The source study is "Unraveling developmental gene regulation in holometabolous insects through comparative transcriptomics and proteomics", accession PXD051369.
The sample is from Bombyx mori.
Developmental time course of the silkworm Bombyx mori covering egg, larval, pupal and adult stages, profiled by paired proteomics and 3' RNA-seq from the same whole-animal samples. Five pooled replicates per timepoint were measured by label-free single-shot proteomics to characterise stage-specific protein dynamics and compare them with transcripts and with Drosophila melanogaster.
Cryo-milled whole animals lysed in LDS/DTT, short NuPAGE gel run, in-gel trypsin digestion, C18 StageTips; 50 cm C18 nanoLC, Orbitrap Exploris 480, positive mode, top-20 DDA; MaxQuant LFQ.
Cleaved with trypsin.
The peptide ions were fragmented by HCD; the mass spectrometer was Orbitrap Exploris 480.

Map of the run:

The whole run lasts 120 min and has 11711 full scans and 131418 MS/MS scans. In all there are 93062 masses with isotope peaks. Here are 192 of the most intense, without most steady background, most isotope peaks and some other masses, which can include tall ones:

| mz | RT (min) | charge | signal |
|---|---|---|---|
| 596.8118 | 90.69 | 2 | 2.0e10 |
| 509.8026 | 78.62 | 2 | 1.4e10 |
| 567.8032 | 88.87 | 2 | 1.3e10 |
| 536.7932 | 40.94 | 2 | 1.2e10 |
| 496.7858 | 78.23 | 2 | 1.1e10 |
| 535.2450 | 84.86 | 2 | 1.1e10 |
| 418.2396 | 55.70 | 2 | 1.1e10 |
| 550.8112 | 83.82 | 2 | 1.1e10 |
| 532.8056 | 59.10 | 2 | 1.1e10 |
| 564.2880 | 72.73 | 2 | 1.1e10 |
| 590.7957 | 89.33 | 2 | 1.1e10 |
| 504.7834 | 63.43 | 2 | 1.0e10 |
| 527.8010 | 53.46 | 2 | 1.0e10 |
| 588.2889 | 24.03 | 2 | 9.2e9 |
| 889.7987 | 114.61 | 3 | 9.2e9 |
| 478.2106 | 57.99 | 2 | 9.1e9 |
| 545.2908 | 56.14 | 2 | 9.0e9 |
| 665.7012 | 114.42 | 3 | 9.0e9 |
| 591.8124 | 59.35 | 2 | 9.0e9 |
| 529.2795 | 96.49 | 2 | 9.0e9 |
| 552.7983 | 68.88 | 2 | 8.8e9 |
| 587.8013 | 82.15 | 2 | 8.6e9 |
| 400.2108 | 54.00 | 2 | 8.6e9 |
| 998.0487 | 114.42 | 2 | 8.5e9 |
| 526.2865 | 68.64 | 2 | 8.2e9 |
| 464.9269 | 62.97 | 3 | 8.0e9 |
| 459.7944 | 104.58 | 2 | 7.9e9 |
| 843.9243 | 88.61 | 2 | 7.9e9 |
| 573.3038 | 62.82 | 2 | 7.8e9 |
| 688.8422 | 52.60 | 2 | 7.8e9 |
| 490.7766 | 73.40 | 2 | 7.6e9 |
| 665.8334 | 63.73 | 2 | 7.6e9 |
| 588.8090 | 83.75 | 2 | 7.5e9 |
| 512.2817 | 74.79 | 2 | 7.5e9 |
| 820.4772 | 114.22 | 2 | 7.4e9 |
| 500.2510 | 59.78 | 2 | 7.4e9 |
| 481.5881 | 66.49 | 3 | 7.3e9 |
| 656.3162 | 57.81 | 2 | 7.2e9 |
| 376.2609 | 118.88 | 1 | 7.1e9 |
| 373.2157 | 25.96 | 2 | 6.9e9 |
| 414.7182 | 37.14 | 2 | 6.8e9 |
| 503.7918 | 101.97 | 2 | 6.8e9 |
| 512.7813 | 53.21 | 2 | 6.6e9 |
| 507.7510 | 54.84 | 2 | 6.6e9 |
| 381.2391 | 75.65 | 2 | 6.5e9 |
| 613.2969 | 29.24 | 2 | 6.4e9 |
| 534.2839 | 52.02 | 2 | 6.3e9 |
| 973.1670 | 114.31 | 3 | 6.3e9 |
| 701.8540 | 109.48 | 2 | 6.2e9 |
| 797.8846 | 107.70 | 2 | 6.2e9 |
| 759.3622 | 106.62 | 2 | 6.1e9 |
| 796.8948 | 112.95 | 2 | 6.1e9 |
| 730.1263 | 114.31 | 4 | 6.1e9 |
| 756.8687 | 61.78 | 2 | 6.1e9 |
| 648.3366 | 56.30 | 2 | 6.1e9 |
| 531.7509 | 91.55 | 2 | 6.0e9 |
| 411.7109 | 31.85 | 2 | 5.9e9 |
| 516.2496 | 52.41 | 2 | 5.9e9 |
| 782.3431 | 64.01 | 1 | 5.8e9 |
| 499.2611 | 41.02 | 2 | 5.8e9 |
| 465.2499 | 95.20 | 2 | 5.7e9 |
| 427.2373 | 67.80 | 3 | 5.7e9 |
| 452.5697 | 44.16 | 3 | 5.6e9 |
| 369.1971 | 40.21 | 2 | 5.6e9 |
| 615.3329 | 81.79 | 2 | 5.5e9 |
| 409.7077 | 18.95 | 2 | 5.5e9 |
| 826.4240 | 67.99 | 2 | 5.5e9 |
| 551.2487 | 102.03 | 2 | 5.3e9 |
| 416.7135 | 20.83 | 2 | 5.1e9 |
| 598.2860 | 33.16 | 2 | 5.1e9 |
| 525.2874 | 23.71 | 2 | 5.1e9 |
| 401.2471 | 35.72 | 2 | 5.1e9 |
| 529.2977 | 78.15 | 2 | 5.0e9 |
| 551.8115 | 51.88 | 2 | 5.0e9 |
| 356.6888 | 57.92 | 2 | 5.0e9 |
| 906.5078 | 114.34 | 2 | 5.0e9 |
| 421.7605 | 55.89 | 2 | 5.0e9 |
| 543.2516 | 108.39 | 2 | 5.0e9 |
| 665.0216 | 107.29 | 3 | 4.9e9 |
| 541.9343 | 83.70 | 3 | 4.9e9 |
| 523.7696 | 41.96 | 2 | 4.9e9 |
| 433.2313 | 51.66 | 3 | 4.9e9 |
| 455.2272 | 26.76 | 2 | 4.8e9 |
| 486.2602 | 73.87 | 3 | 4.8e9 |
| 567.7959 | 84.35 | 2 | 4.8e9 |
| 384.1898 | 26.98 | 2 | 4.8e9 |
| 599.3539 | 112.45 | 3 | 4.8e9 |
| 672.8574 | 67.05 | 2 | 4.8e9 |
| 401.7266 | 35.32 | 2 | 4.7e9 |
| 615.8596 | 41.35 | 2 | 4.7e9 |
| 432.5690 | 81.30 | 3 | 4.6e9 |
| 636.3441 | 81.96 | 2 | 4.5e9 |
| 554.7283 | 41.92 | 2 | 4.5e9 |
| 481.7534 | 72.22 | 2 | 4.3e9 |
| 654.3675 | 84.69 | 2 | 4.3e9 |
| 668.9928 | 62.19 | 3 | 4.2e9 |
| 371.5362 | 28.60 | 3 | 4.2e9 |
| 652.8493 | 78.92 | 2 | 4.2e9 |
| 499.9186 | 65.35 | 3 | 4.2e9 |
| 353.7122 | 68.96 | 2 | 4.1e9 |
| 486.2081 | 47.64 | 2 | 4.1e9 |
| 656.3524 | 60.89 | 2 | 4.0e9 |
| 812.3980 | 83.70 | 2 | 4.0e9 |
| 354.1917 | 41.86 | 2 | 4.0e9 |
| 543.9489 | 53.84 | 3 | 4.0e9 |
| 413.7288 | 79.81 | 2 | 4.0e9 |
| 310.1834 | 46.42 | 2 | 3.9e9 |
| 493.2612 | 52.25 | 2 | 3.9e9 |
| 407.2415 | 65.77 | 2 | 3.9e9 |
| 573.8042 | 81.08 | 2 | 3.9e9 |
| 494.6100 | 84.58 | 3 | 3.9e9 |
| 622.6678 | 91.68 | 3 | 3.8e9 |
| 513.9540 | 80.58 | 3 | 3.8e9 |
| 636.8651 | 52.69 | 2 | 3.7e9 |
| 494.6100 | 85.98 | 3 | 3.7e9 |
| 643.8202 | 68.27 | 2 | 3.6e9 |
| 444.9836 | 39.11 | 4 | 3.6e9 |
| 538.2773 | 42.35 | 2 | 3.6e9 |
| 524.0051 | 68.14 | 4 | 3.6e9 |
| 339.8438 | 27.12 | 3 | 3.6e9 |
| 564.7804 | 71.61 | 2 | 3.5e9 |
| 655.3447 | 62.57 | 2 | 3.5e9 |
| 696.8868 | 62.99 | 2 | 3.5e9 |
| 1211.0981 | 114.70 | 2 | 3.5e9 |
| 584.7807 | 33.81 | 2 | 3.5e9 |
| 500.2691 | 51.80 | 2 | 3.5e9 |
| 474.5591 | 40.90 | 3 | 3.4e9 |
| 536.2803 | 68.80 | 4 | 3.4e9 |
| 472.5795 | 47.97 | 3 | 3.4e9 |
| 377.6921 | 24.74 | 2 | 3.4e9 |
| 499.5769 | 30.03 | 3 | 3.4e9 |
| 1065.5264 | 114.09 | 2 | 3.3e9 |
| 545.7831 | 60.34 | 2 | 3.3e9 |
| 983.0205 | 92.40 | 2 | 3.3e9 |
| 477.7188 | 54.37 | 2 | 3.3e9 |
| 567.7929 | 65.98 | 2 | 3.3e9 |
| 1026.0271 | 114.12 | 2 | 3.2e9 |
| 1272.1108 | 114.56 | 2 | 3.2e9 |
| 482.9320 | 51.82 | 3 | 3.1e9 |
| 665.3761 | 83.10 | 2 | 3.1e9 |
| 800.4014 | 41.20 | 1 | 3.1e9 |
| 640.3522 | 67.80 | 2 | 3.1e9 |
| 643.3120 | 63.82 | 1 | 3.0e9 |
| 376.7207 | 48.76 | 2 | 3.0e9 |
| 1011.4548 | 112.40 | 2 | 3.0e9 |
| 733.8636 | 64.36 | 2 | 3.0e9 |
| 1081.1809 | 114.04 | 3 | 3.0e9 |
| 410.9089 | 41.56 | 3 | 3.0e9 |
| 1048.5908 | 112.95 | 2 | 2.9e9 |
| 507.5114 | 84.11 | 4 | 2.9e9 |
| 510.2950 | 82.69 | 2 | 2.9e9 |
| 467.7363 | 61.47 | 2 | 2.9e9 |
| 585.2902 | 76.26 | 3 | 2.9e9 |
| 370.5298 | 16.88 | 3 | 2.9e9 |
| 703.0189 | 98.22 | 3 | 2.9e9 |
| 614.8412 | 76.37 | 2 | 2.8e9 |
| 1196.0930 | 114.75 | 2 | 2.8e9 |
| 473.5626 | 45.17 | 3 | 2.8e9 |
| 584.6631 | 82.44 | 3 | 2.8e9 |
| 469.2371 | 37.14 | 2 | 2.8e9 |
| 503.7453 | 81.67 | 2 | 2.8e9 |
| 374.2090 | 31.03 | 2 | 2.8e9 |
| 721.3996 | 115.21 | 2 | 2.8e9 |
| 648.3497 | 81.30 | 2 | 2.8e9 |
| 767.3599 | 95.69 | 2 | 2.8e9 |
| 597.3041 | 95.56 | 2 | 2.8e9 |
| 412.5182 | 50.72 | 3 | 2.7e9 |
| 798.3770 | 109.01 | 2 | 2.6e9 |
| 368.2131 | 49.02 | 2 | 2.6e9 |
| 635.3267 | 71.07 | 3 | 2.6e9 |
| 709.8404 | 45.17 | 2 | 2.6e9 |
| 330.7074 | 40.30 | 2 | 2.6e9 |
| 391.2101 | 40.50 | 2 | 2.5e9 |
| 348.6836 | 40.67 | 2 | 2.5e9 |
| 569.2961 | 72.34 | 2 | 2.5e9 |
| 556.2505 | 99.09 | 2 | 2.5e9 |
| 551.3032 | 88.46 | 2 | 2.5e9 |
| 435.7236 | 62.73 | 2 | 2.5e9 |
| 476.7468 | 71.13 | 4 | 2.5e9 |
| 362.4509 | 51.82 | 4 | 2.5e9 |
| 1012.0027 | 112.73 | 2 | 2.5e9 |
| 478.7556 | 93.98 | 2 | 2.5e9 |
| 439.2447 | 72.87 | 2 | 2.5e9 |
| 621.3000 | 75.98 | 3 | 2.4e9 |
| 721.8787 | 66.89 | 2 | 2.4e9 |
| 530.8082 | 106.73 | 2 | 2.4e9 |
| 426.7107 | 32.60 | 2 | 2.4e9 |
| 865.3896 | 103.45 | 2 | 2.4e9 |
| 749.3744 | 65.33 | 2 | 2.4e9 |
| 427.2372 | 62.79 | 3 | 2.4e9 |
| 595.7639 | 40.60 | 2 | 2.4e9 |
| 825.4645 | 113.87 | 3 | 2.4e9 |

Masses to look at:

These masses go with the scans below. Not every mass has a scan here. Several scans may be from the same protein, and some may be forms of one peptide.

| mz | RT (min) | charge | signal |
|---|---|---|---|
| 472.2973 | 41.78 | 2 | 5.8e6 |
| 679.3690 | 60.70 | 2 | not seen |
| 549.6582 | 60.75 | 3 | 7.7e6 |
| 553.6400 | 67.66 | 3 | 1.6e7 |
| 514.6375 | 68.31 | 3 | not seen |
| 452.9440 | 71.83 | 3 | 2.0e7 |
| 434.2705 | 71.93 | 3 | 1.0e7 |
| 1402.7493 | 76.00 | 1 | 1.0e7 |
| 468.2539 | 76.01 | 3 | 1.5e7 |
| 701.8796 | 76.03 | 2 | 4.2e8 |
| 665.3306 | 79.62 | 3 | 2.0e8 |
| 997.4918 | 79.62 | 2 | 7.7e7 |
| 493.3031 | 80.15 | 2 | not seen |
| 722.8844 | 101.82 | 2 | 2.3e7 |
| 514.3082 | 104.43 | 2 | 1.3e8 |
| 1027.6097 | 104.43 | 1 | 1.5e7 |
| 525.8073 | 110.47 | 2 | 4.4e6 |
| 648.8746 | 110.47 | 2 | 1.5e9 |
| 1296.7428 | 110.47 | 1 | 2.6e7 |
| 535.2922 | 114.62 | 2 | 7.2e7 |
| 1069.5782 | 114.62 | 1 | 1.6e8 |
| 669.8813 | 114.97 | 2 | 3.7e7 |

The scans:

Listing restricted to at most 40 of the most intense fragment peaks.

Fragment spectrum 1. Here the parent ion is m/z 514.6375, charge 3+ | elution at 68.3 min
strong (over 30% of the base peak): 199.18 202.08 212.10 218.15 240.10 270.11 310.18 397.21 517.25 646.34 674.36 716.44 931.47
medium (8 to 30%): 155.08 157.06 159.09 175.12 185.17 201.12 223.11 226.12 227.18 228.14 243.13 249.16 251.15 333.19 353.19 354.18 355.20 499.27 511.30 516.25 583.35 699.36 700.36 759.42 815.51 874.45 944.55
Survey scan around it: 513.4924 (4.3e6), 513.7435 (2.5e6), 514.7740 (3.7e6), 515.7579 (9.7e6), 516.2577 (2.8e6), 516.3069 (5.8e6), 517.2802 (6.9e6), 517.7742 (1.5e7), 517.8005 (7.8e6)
Peak annotations: 218.15 (y2); 716.44 (y7); 815.51 (y8); 944.55 (y9); 227.18 (b2); 201.12 (y2-NH3); 355.20 (b6-H2O++); 199.18 (a2)
Peptide: LLEGK(cam)EVSVQALAK
ID confidence: unlikely
Alternatives: (cam)-LLEGKEVSVQALAK [unlikely]
Same sequence; the site is what is uncertain.

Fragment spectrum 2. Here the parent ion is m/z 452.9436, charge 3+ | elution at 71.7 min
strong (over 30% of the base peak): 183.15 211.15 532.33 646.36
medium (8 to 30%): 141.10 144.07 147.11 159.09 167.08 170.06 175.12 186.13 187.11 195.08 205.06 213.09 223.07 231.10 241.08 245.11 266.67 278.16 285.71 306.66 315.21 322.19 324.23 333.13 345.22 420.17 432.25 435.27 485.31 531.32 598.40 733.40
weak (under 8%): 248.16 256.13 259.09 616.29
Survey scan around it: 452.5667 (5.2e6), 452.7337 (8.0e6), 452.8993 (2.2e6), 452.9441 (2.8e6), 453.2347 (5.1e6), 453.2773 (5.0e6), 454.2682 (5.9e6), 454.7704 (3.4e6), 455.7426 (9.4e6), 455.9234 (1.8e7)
Peak annotations: none made
Peptide: unassigned

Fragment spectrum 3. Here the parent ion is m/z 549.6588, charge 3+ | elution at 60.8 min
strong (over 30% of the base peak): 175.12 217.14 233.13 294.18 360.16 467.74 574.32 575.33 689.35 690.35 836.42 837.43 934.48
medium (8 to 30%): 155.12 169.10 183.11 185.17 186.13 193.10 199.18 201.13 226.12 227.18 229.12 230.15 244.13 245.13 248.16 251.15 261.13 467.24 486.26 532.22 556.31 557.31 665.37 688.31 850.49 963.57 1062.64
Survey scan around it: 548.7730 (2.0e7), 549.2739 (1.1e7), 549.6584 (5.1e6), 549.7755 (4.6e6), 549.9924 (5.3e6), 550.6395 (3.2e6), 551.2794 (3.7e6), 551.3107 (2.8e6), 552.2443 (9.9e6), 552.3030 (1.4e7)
Peak annotations: 294.18 (y2); 665.37 (y6); 850.49 (y7); 963.57 (y8); 1062.64 (y9); 229.12 (b2); 486.26 (b4); 201.13 (a2)
Peptide: LDKEVVIK(cam)SNAVFK
ID confidence: possible

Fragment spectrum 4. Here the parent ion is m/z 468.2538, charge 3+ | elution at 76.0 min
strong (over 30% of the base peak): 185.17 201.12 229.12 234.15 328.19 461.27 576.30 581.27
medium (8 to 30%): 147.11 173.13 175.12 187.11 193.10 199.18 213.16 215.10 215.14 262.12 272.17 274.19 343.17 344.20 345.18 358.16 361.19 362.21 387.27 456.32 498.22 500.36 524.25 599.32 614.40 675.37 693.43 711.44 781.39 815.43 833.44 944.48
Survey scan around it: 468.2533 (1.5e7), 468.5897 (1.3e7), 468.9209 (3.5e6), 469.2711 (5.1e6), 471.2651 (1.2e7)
Peak annotations: 147.11 (y1); 234.15 (y2); 362.21 (y3); 461.27 (y4); 576.30 (y5); 675.37 (y6); 833.44 (y8); 213.16 (b2); 328.19 (b3); 345.18 (y3-NH3); 815.43 (y8-H2O); 944.48 (y9-H2O); 185.17 (a2); 173.13 (int TV-CO); 187.11 (int VD-CO); 201.12 (int TV); 215.10 (int VD); 229.12 (int ID); 343.17 (int DVQ); 358.16 (int DLE)
Peptide: VIDLEGTVDVQSK
ID confidence: confident

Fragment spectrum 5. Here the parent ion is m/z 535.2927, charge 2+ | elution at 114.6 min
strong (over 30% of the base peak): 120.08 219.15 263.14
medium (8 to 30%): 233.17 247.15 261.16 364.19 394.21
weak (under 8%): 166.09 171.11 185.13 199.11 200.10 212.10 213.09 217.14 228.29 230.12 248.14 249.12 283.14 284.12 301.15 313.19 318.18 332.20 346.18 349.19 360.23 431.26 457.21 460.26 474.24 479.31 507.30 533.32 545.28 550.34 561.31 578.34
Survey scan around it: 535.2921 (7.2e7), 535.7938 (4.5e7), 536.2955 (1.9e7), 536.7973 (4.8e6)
Peak annotations: 166.09 (y1); 263.14 (y2); 364.19 (y3); 247.15 (b2); 394.21 (b3); 507.30 (b4); 578.34 (b5); 346.18 (y3-H2O); 474.24 (y4-H2O); 545.28 (y5-H2O); 219.15 (a2); 550.34 (a5); 171.11 (int TP-CO); 185.13 (int LA); 199.11 (int TP); 200.10 (int AQ); 212.10 (int QT-H2O); 230.12 (int QT); 233.17 (int FL-CO); 261.16 (int FL); 283.14 (int AQT-H2O); 301.15 (int AQT); 313.19 (int LAQ); 332.20 (int FLA); 360.23 (int VFL); 431.26 (int VFLA); 460.26 (int FLAQ); 120.08 (Imm-F)
Peptide: FVFLAQTPF
ID confidence: confident

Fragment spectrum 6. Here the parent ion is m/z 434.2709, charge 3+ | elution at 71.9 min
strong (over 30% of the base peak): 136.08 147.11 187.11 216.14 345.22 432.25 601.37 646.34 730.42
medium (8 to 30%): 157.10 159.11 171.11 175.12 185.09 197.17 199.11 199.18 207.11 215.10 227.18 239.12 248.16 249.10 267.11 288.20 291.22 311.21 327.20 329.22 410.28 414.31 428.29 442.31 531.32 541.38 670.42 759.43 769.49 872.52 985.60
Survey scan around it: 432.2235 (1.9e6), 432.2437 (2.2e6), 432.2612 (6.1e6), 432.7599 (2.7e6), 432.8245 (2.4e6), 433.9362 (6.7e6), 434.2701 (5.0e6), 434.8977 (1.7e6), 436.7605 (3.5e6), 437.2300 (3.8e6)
Peak annotations: 147.11 (y1); 248.16 (y2); 345.22 (y3); 432.25 (y4); 531.32 (y5); 646.34 (y6); 759.43 (y7); 872.52 (y8); 985.60 (y9); 187.11 (b2); 428.29 (b4); 541.38 (b5); 769.49 (b7); 327.20 (y3-H2O); 410.28 (b4-H2O); 159.11 (a2); 157.10 (int SP-CO); 171.11 (int PT-CO); 185.09 (int SP); 199.11 (int PT); 199.18 (int LL-CO); 215.10 (int DV); 216.14 (int SK); 227.18 (int LL); 311.21 (int SKL-H2O); 329.22 (int SKL); 442.31 (int SKLL)
Peptide: VSKLLLDVSPTK at M+1
ID confidence: confident

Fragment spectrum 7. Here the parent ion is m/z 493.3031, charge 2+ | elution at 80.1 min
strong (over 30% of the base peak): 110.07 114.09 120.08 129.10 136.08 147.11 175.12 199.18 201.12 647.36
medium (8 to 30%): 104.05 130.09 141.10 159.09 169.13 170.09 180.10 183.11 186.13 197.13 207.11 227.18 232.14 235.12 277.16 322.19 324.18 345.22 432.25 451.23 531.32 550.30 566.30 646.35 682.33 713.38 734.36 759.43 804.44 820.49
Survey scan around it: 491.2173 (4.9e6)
Peak annotations: 147.11 (y1); 345.22 (y3); 432.25 (y4); 531.32 (y5); 646.35 (y6); 759.43 (y7); 227.18 (b2); 129.10 (y1-H2O); 130.09 (y1-NH3); 199.18 (a2)
Peptide: LLLDVSPTK
ID confidence: confident

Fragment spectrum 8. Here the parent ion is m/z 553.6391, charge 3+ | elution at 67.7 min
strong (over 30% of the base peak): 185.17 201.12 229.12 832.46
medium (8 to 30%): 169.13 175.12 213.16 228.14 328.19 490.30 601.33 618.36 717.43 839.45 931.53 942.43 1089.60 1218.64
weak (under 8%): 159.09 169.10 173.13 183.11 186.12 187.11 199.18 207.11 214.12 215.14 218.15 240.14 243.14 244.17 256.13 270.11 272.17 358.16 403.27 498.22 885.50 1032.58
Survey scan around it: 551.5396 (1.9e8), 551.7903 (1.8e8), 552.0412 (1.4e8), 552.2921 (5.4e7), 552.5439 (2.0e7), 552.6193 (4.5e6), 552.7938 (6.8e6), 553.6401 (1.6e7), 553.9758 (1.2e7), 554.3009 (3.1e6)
Compared with scan 4, the neutral mass is about 256.16 Da heavier. Recurring here: scan 4's b2 and b3. Moved by the same mass: scan 4's y1 to 403.27 (y3 here), y2 to 490.30 (y4 here), y3 to 618.36 (y5 here), y4 to 717.43 (y6 here), y5 to 832.46 (y7 here).
Peak annotations: 218.15 (y2); 403.27 (y3); 490.30 (y4); 618.36 (y5); 717.43 (y6); 832.46 (y7); 931.53 (y8); 1032.58 (y9); 1089.60 (y10); 1218.64 (y11); 213.16 (b2); 328.19 (b3); 201.12 (y2-NH3); 601.33 (y5-NH3); 185.17 (a2); 215.14 (int LE-CO); 228.14 (int VQ); 229.12 (int ID); 243.14 (int LE); 358.16 (int DLE)
Peptide: VIDLEGTVDVQSK(cam)AK
ID confidence: probable

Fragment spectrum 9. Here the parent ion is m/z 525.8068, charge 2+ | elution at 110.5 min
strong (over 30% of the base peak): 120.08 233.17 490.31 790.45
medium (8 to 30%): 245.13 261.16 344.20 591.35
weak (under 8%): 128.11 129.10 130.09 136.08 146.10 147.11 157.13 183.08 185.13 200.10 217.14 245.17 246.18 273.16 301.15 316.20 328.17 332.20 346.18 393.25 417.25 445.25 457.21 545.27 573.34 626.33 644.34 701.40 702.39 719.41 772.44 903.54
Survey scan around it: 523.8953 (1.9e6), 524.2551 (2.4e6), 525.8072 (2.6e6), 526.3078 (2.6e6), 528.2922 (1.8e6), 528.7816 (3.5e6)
Peak annotations: 147.11 (y1); 246.18 (y2); 393.25 (y3); 490.31 (y4); 591.35 (y5); 719.41 (y6); 790.45 (y7); 903.54 (y8); 261.16 (b2); 332.20 (b3); 129.10 (y1-H2O); 130.09 (y1-NH3); 573.34 (y5-H2O); 701.40 (y6-H2O); 702.39 (y6-NH3); 772.44 (y7-H2O); 233.17 (a2); 157.13 (int LA-CO); 185.13 (int LA); 200.10 (int AQ); 217.14 (int PF-CO); 245.13 (int PF); 301.15 (int AQT); 328.17 (int TPF-H2O); 344.20 (int PFV); 346.18 (int TPF); 445.25 (int TPFV); 120.08 (Imm-F)
Peptide: FLAQTPFVK
ID confidence: confident

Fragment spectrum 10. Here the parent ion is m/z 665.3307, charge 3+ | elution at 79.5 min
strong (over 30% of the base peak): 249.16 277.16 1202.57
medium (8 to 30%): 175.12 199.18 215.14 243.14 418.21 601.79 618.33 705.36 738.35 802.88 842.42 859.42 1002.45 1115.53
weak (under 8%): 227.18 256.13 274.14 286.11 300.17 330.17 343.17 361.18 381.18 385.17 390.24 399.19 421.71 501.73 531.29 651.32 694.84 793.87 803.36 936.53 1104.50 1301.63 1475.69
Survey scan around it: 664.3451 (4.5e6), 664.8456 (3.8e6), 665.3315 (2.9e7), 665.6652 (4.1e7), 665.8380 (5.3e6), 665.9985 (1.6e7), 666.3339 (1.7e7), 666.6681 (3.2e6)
Peak annotations: 175.12 (y1); 418.21 (y4); 531.29 (y5); 618.33 (y6); 705.36 (y7); 842.42 (y8); 421.71 (y8++); 1002.45 (y9); 501.73 (y9++); 1115.53 (y10); 1202.57 (y11); 601.79 (y11++); 1301.63 (y12); 651.32 (y12++); 694.84 (y13++); 1475.69 (y14); 738.35 (y14++); 802.88 (y15++); 859.42 (y16++); 277.16 (b2); 390.24 (b3); 793.87 (y15-H2O++); 249.16 (a2); 199.18 (int IL-CO); 215.14 (int LE-CO); 227.18 (int IL); 243.14 (int LE); 256.13 (int SSV-H2O); 274.14 (int SSV); 330.17 (int LES); 361.18 (int SSVS)
Peptide: YILESSVSLC(cam)HSSLGADR
ID confidence: confident

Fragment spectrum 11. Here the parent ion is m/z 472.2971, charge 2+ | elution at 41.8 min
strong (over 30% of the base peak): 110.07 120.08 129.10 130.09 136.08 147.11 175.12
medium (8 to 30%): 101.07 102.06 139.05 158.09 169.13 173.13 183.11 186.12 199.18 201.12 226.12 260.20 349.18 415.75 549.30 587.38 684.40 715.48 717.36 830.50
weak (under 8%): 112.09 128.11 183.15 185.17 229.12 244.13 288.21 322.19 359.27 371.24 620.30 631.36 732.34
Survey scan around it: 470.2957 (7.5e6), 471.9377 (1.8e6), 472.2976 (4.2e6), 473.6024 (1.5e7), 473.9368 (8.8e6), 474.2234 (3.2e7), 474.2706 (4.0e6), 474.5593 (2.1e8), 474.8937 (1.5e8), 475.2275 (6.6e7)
Peak annotations: 147.11 (y1); 260.20 (y2); 359.27 (y3); 587.38 (y5); 715.48 (y6); 830.50 (y7); 415.75 (y7++); 229.12 (b2); 684.40 (b6); 129.10 (y1-H2O); 130.09 (y1-NH3); 201.12 (a2); 102.06 (Imm-E)
Peptide: LDKEVVIK
ID confidence: confident

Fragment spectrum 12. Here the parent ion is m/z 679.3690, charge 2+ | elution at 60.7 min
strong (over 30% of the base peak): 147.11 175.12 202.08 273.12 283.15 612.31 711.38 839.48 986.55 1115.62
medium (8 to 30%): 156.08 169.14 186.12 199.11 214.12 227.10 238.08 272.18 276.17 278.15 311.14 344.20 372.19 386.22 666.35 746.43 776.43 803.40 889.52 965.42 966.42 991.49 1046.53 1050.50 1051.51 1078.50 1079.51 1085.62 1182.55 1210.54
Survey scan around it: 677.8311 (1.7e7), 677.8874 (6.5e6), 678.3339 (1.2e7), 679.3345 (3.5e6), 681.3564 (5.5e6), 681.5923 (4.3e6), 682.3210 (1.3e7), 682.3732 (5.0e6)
Peak annotations: 175.12 (y1); 386.22 (y3); 612.31 (y5); 711.38 (y6); 839.48 (y7); 986.55 (y8); 1085.62 (y9); 202.08 (b2); 273.12 (b3); 372.19 (b4); 746.43 (b7); 199.11 (int PE-CO); 227.10 (int PE); 276.17 (int FK)
Peptide: SNAVFKVPEPNR
ID confidence: confident

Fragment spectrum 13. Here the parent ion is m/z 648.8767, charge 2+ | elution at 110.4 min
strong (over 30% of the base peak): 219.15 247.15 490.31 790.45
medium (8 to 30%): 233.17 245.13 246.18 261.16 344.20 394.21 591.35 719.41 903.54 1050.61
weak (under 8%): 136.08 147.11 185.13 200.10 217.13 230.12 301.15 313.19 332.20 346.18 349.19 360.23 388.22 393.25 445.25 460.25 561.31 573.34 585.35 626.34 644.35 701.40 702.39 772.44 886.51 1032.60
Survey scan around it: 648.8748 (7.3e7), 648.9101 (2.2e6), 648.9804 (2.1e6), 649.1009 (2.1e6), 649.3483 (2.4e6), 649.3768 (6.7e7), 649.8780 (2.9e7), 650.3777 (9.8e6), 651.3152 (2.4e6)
Compared with scan 5, the neutral mass is about 227.17 Da heavier. The peaks in common include that scan's b2 and b3. Moved by the same mass: scan 5's y1 to 393.25 (y3 here), y2 to 490.31 (y4 here), y3 to 591.35 (y5 here).
Peak annotations: 147.11 (y1); 246.18 (y2); 393.25 (y3); 490.31 (y4); 591.35 (y5); 719.41 (y6); 790.45 (y7); 903.54 (y8); 1050.61 (y9); 247.15 (b2); 394.21 (b3); 573.34 (y5-H2O); 701.40 (y6-H2O); 702.39 (y6-NH3); 772.44 (y7-H2O); 886.51 (y8-NH3); 1032.60 (y9-H2O); 219.15 (a2); 185.13 (int LA); 200.10 (int AQ); 217.13 (int PF-CO); 230.12 (int QT); 233.17 (int FL-CO); 245.13 (int PF); 261.16 (int FL); 301.15 (int AQT); 313.19 (int LAQ); 332.20 (int FLA); 344.20 (int PFV); 346.18 (int TPF); 360.23 (int VFL); 445.25 (int TPFV)
Peptide: FVFLAQTPFVK
ID confidence: confident

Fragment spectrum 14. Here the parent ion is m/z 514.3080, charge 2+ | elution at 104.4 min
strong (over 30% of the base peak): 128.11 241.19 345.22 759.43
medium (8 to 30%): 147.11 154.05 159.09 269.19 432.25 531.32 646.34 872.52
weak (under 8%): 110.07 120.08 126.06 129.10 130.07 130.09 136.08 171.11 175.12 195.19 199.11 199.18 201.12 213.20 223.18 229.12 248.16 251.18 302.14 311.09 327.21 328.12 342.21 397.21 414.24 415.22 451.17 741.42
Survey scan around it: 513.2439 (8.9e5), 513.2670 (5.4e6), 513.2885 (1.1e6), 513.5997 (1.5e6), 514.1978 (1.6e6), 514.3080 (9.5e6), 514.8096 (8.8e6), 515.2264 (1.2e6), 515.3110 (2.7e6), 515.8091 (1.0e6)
Compared with scan 7, this peptide measures about 42.01 Da heavier. The peaks in common include that scan's y1, y3, y4, y5, y6 and y7. Shifted by that mass: that scan's b2 to 269.19.
Peak annotations: 147.11 (y1); 248.16 (y2); 345.22 (y3); 432.25 (y4); 531.32 (y5); 646.34 (y6); 759.43 (y7); 872.52 (y8); 269.19 (b2); 129.10 (y1-H2O); 130.09 (y1-NH3); 327.21 (y3-H2O); 414.24 (y4-H2O); 415.22 (y4-NH3); 741.42 (y7-H2O); 251.18 (b2-H2O); 128.11 (a1); 241.19 (a2); 171.11 (int PT-CO); 199.11 (int PT); 201.12 (int LD-CO); 229.12 (int LD); 302.14 (int DVS); 342.21 (int LLD)
Peptide: (ac)-LLLDVSPTK
ID confidence: probable

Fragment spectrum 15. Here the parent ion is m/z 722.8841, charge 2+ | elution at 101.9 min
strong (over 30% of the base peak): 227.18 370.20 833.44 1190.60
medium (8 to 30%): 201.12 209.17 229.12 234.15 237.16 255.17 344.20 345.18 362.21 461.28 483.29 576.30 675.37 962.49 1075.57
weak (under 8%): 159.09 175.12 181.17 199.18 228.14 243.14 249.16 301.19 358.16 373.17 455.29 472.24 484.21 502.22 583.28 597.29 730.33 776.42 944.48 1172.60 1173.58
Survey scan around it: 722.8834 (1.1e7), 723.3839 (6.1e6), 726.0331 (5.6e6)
Relative to scan 4, the neutral mass is about 42.01 Da heavier. The peaks in common include scan 4's y2, y3, y4, y5, y6 and y8. Shifted by that mass: scan 4's b2 to 255.17, b3 to 370.20.
Peak annotations: 234.15 (y2); 362.21 (y3); 461.28 (y4); 576.30 (y5); 675.37 (y6); 776.42 (y7); 833.44 (y8); 962.49 (y9); 1075.57 (y10); 1190.60 (y11); 255.17 (b2); 370.20 (b3); 483.29 (b4); 344.20 (y3-H2O); 345.18 (y3-NH3); 944.48 (y9-H2O); 1172.60 (y11-H2O); 237.16 (b2-H2O); 227.18 (a2); 201.12 (int TV); 228.14 (int VQ); 229.12 (int ID); 243.14 (int LE); 358.16 (int DLE); 373.17 (int GTVD)
Peptide: (ac)-VIDLEGTVDVQSK
ID confidence: likely

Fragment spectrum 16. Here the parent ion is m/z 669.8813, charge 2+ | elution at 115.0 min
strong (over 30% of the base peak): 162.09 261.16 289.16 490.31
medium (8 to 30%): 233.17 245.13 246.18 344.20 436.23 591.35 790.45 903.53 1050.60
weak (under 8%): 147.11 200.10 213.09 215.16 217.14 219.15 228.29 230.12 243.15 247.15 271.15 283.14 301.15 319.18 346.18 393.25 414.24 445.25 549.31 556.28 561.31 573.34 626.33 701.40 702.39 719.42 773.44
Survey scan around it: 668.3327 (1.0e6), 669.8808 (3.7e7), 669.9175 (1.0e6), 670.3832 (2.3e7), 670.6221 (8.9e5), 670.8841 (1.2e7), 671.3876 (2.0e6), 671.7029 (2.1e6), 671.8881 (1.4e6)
Against scan 13, the neutral mass is about 42.01 Da heavier. Shared peaks include scan 13's y2, y3, y4, y5, y6, y7, y8 and y9. Shifted by that mass: that scan's b2 to 289.16, b3 to 436.23.
Peak annotations: 147.11 (y1); 246.18 (y2); 393.25 (y3); 490.31 (y4); 591.35 (y5); 719.42 (y6); 790.45 (y7); 903.53 (y8); 1050.60 (y9); 289.16 (b2); 436.23 (b3); 549.31 (b4); 573.34 (y5-H2O); 701.40 (y6-H2O); 702.39 (y6-NH3); 271.15 (b2-H2O); 162.09 (a1); 261.16 (a2); 200.10 (int AQ); 217.14 (int PF-CO); 219.15 (int VF-CO); 230.12 (int QT); 245.13 (int PF); 247.15 (int VF); 283.14 (int AQT-H2O); 301.15 (int AQT); 344.20 (int PFV); 346.18 (int TPF); 414.24 (int LAQT); 445.25 (int TPFV)
Peptide: (ac)-FVFLAQTPFVK
ID confidence: probable

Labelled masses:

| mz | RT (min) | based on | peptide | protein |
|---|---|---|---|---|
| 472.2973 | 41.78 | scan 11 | LDKEVVIK | Apolipophorins (A0A8R2AKU9) |
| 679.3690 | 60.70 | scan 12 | SNAVFKVPEPNR | Apolipophorins (A0A8R2AKU9) |
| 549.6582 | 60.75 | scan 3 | LDKEVVIK(cam)SNAVFK (only a guess) | Apolipophorins (A0A8R2AKU9), if the peptide is right |
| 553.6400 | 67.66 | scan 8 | VIDLEGTVDVQSK(cam)AK | Apolipophorins (A0A8R2AKU9) |
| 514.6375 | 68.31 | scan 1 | LLEGK(cam)EVSVQALAK (only a guess) | Apolipophorins (A0A8R2AKU9), if the peptide is right |
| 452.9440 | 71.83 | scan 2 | unassigned | - |
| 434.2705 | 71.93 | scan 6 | VSKLLLDVSPTK at M+1 | Apolipophorins (A0A8R2AKU9) |
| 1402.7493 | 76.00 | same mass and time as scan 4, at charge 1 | VIDLEGTVDVQSK | Apolipophorins (A0A8R2AKU9) |
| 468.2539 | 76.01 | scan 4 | VIDLEGTVDVQSK | Apolipophorins (A0A8R2AKU9) |
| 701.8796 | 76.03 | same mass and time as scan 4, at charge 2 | VIDLEGTVDVQSK | Apolipophorins (A0A8R2AKU9) |
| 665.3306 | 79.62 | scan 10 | YILESSVSLC(cam)HSSLGADR | Apolipophorins (A0A8R2AKU9) |
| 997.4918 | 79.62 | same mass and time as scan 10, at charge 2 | YILESSVSLC(cam)HSSLGADR | Apolipophorins (A0A8R2AKU9) |
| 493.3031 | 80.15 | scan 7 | LLLDVSPTK | Apolipophorins (A0A8R2AKU9) |
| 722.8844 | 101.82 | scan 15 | (ac)-VIDLEGTVDVQSK (uncertain) | Apolipophorins (A0A8R2AKU9), if the peptide is right |
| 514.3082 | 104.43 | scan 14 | (ac)-LLLDVSPTK | Apolipophorins (A0A8R2AKU9) |
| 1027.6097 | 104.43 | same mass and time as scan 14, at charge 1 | (ac)-LLLDVSPTK | Apolipophorins (A0A8R2AKU9) |
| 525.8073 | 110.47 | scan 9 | FLAQTPFVK | Apolipophorins (A0A8R2AKU9) |
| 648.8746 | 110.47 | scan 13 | FVFLAQTPFVK | Apolipophorins (A0A8R2AKU9) |
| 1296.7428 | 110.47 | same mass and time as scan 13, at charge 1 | FVFLAQTPFVK | Apolipophorins (A0A8R2AKU9) |
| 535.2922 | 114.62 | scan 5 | FVFLAQTPF | Apolipophorins (A0A8R2AKU9) |
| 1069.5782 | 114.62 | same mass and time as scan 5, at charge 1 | FVFLAQTPF | Apolipophorins (A0A8R2AKU9) |
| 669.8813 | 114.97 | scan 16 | (ac)-FVFLAQTPFVK | Apolipophorins (A0A8R2AKU9) |

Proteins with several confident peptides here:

- Scans 4, 5, 6, 7, 8, 9, 10, 11, 12, 13, 14 and 16: 10 peptides of Apolipophorins (A0A8R2AKU9). These scans cover residues 2218-2293 of its 3314 residues. Scans 1, 3 and 15 may belong here too.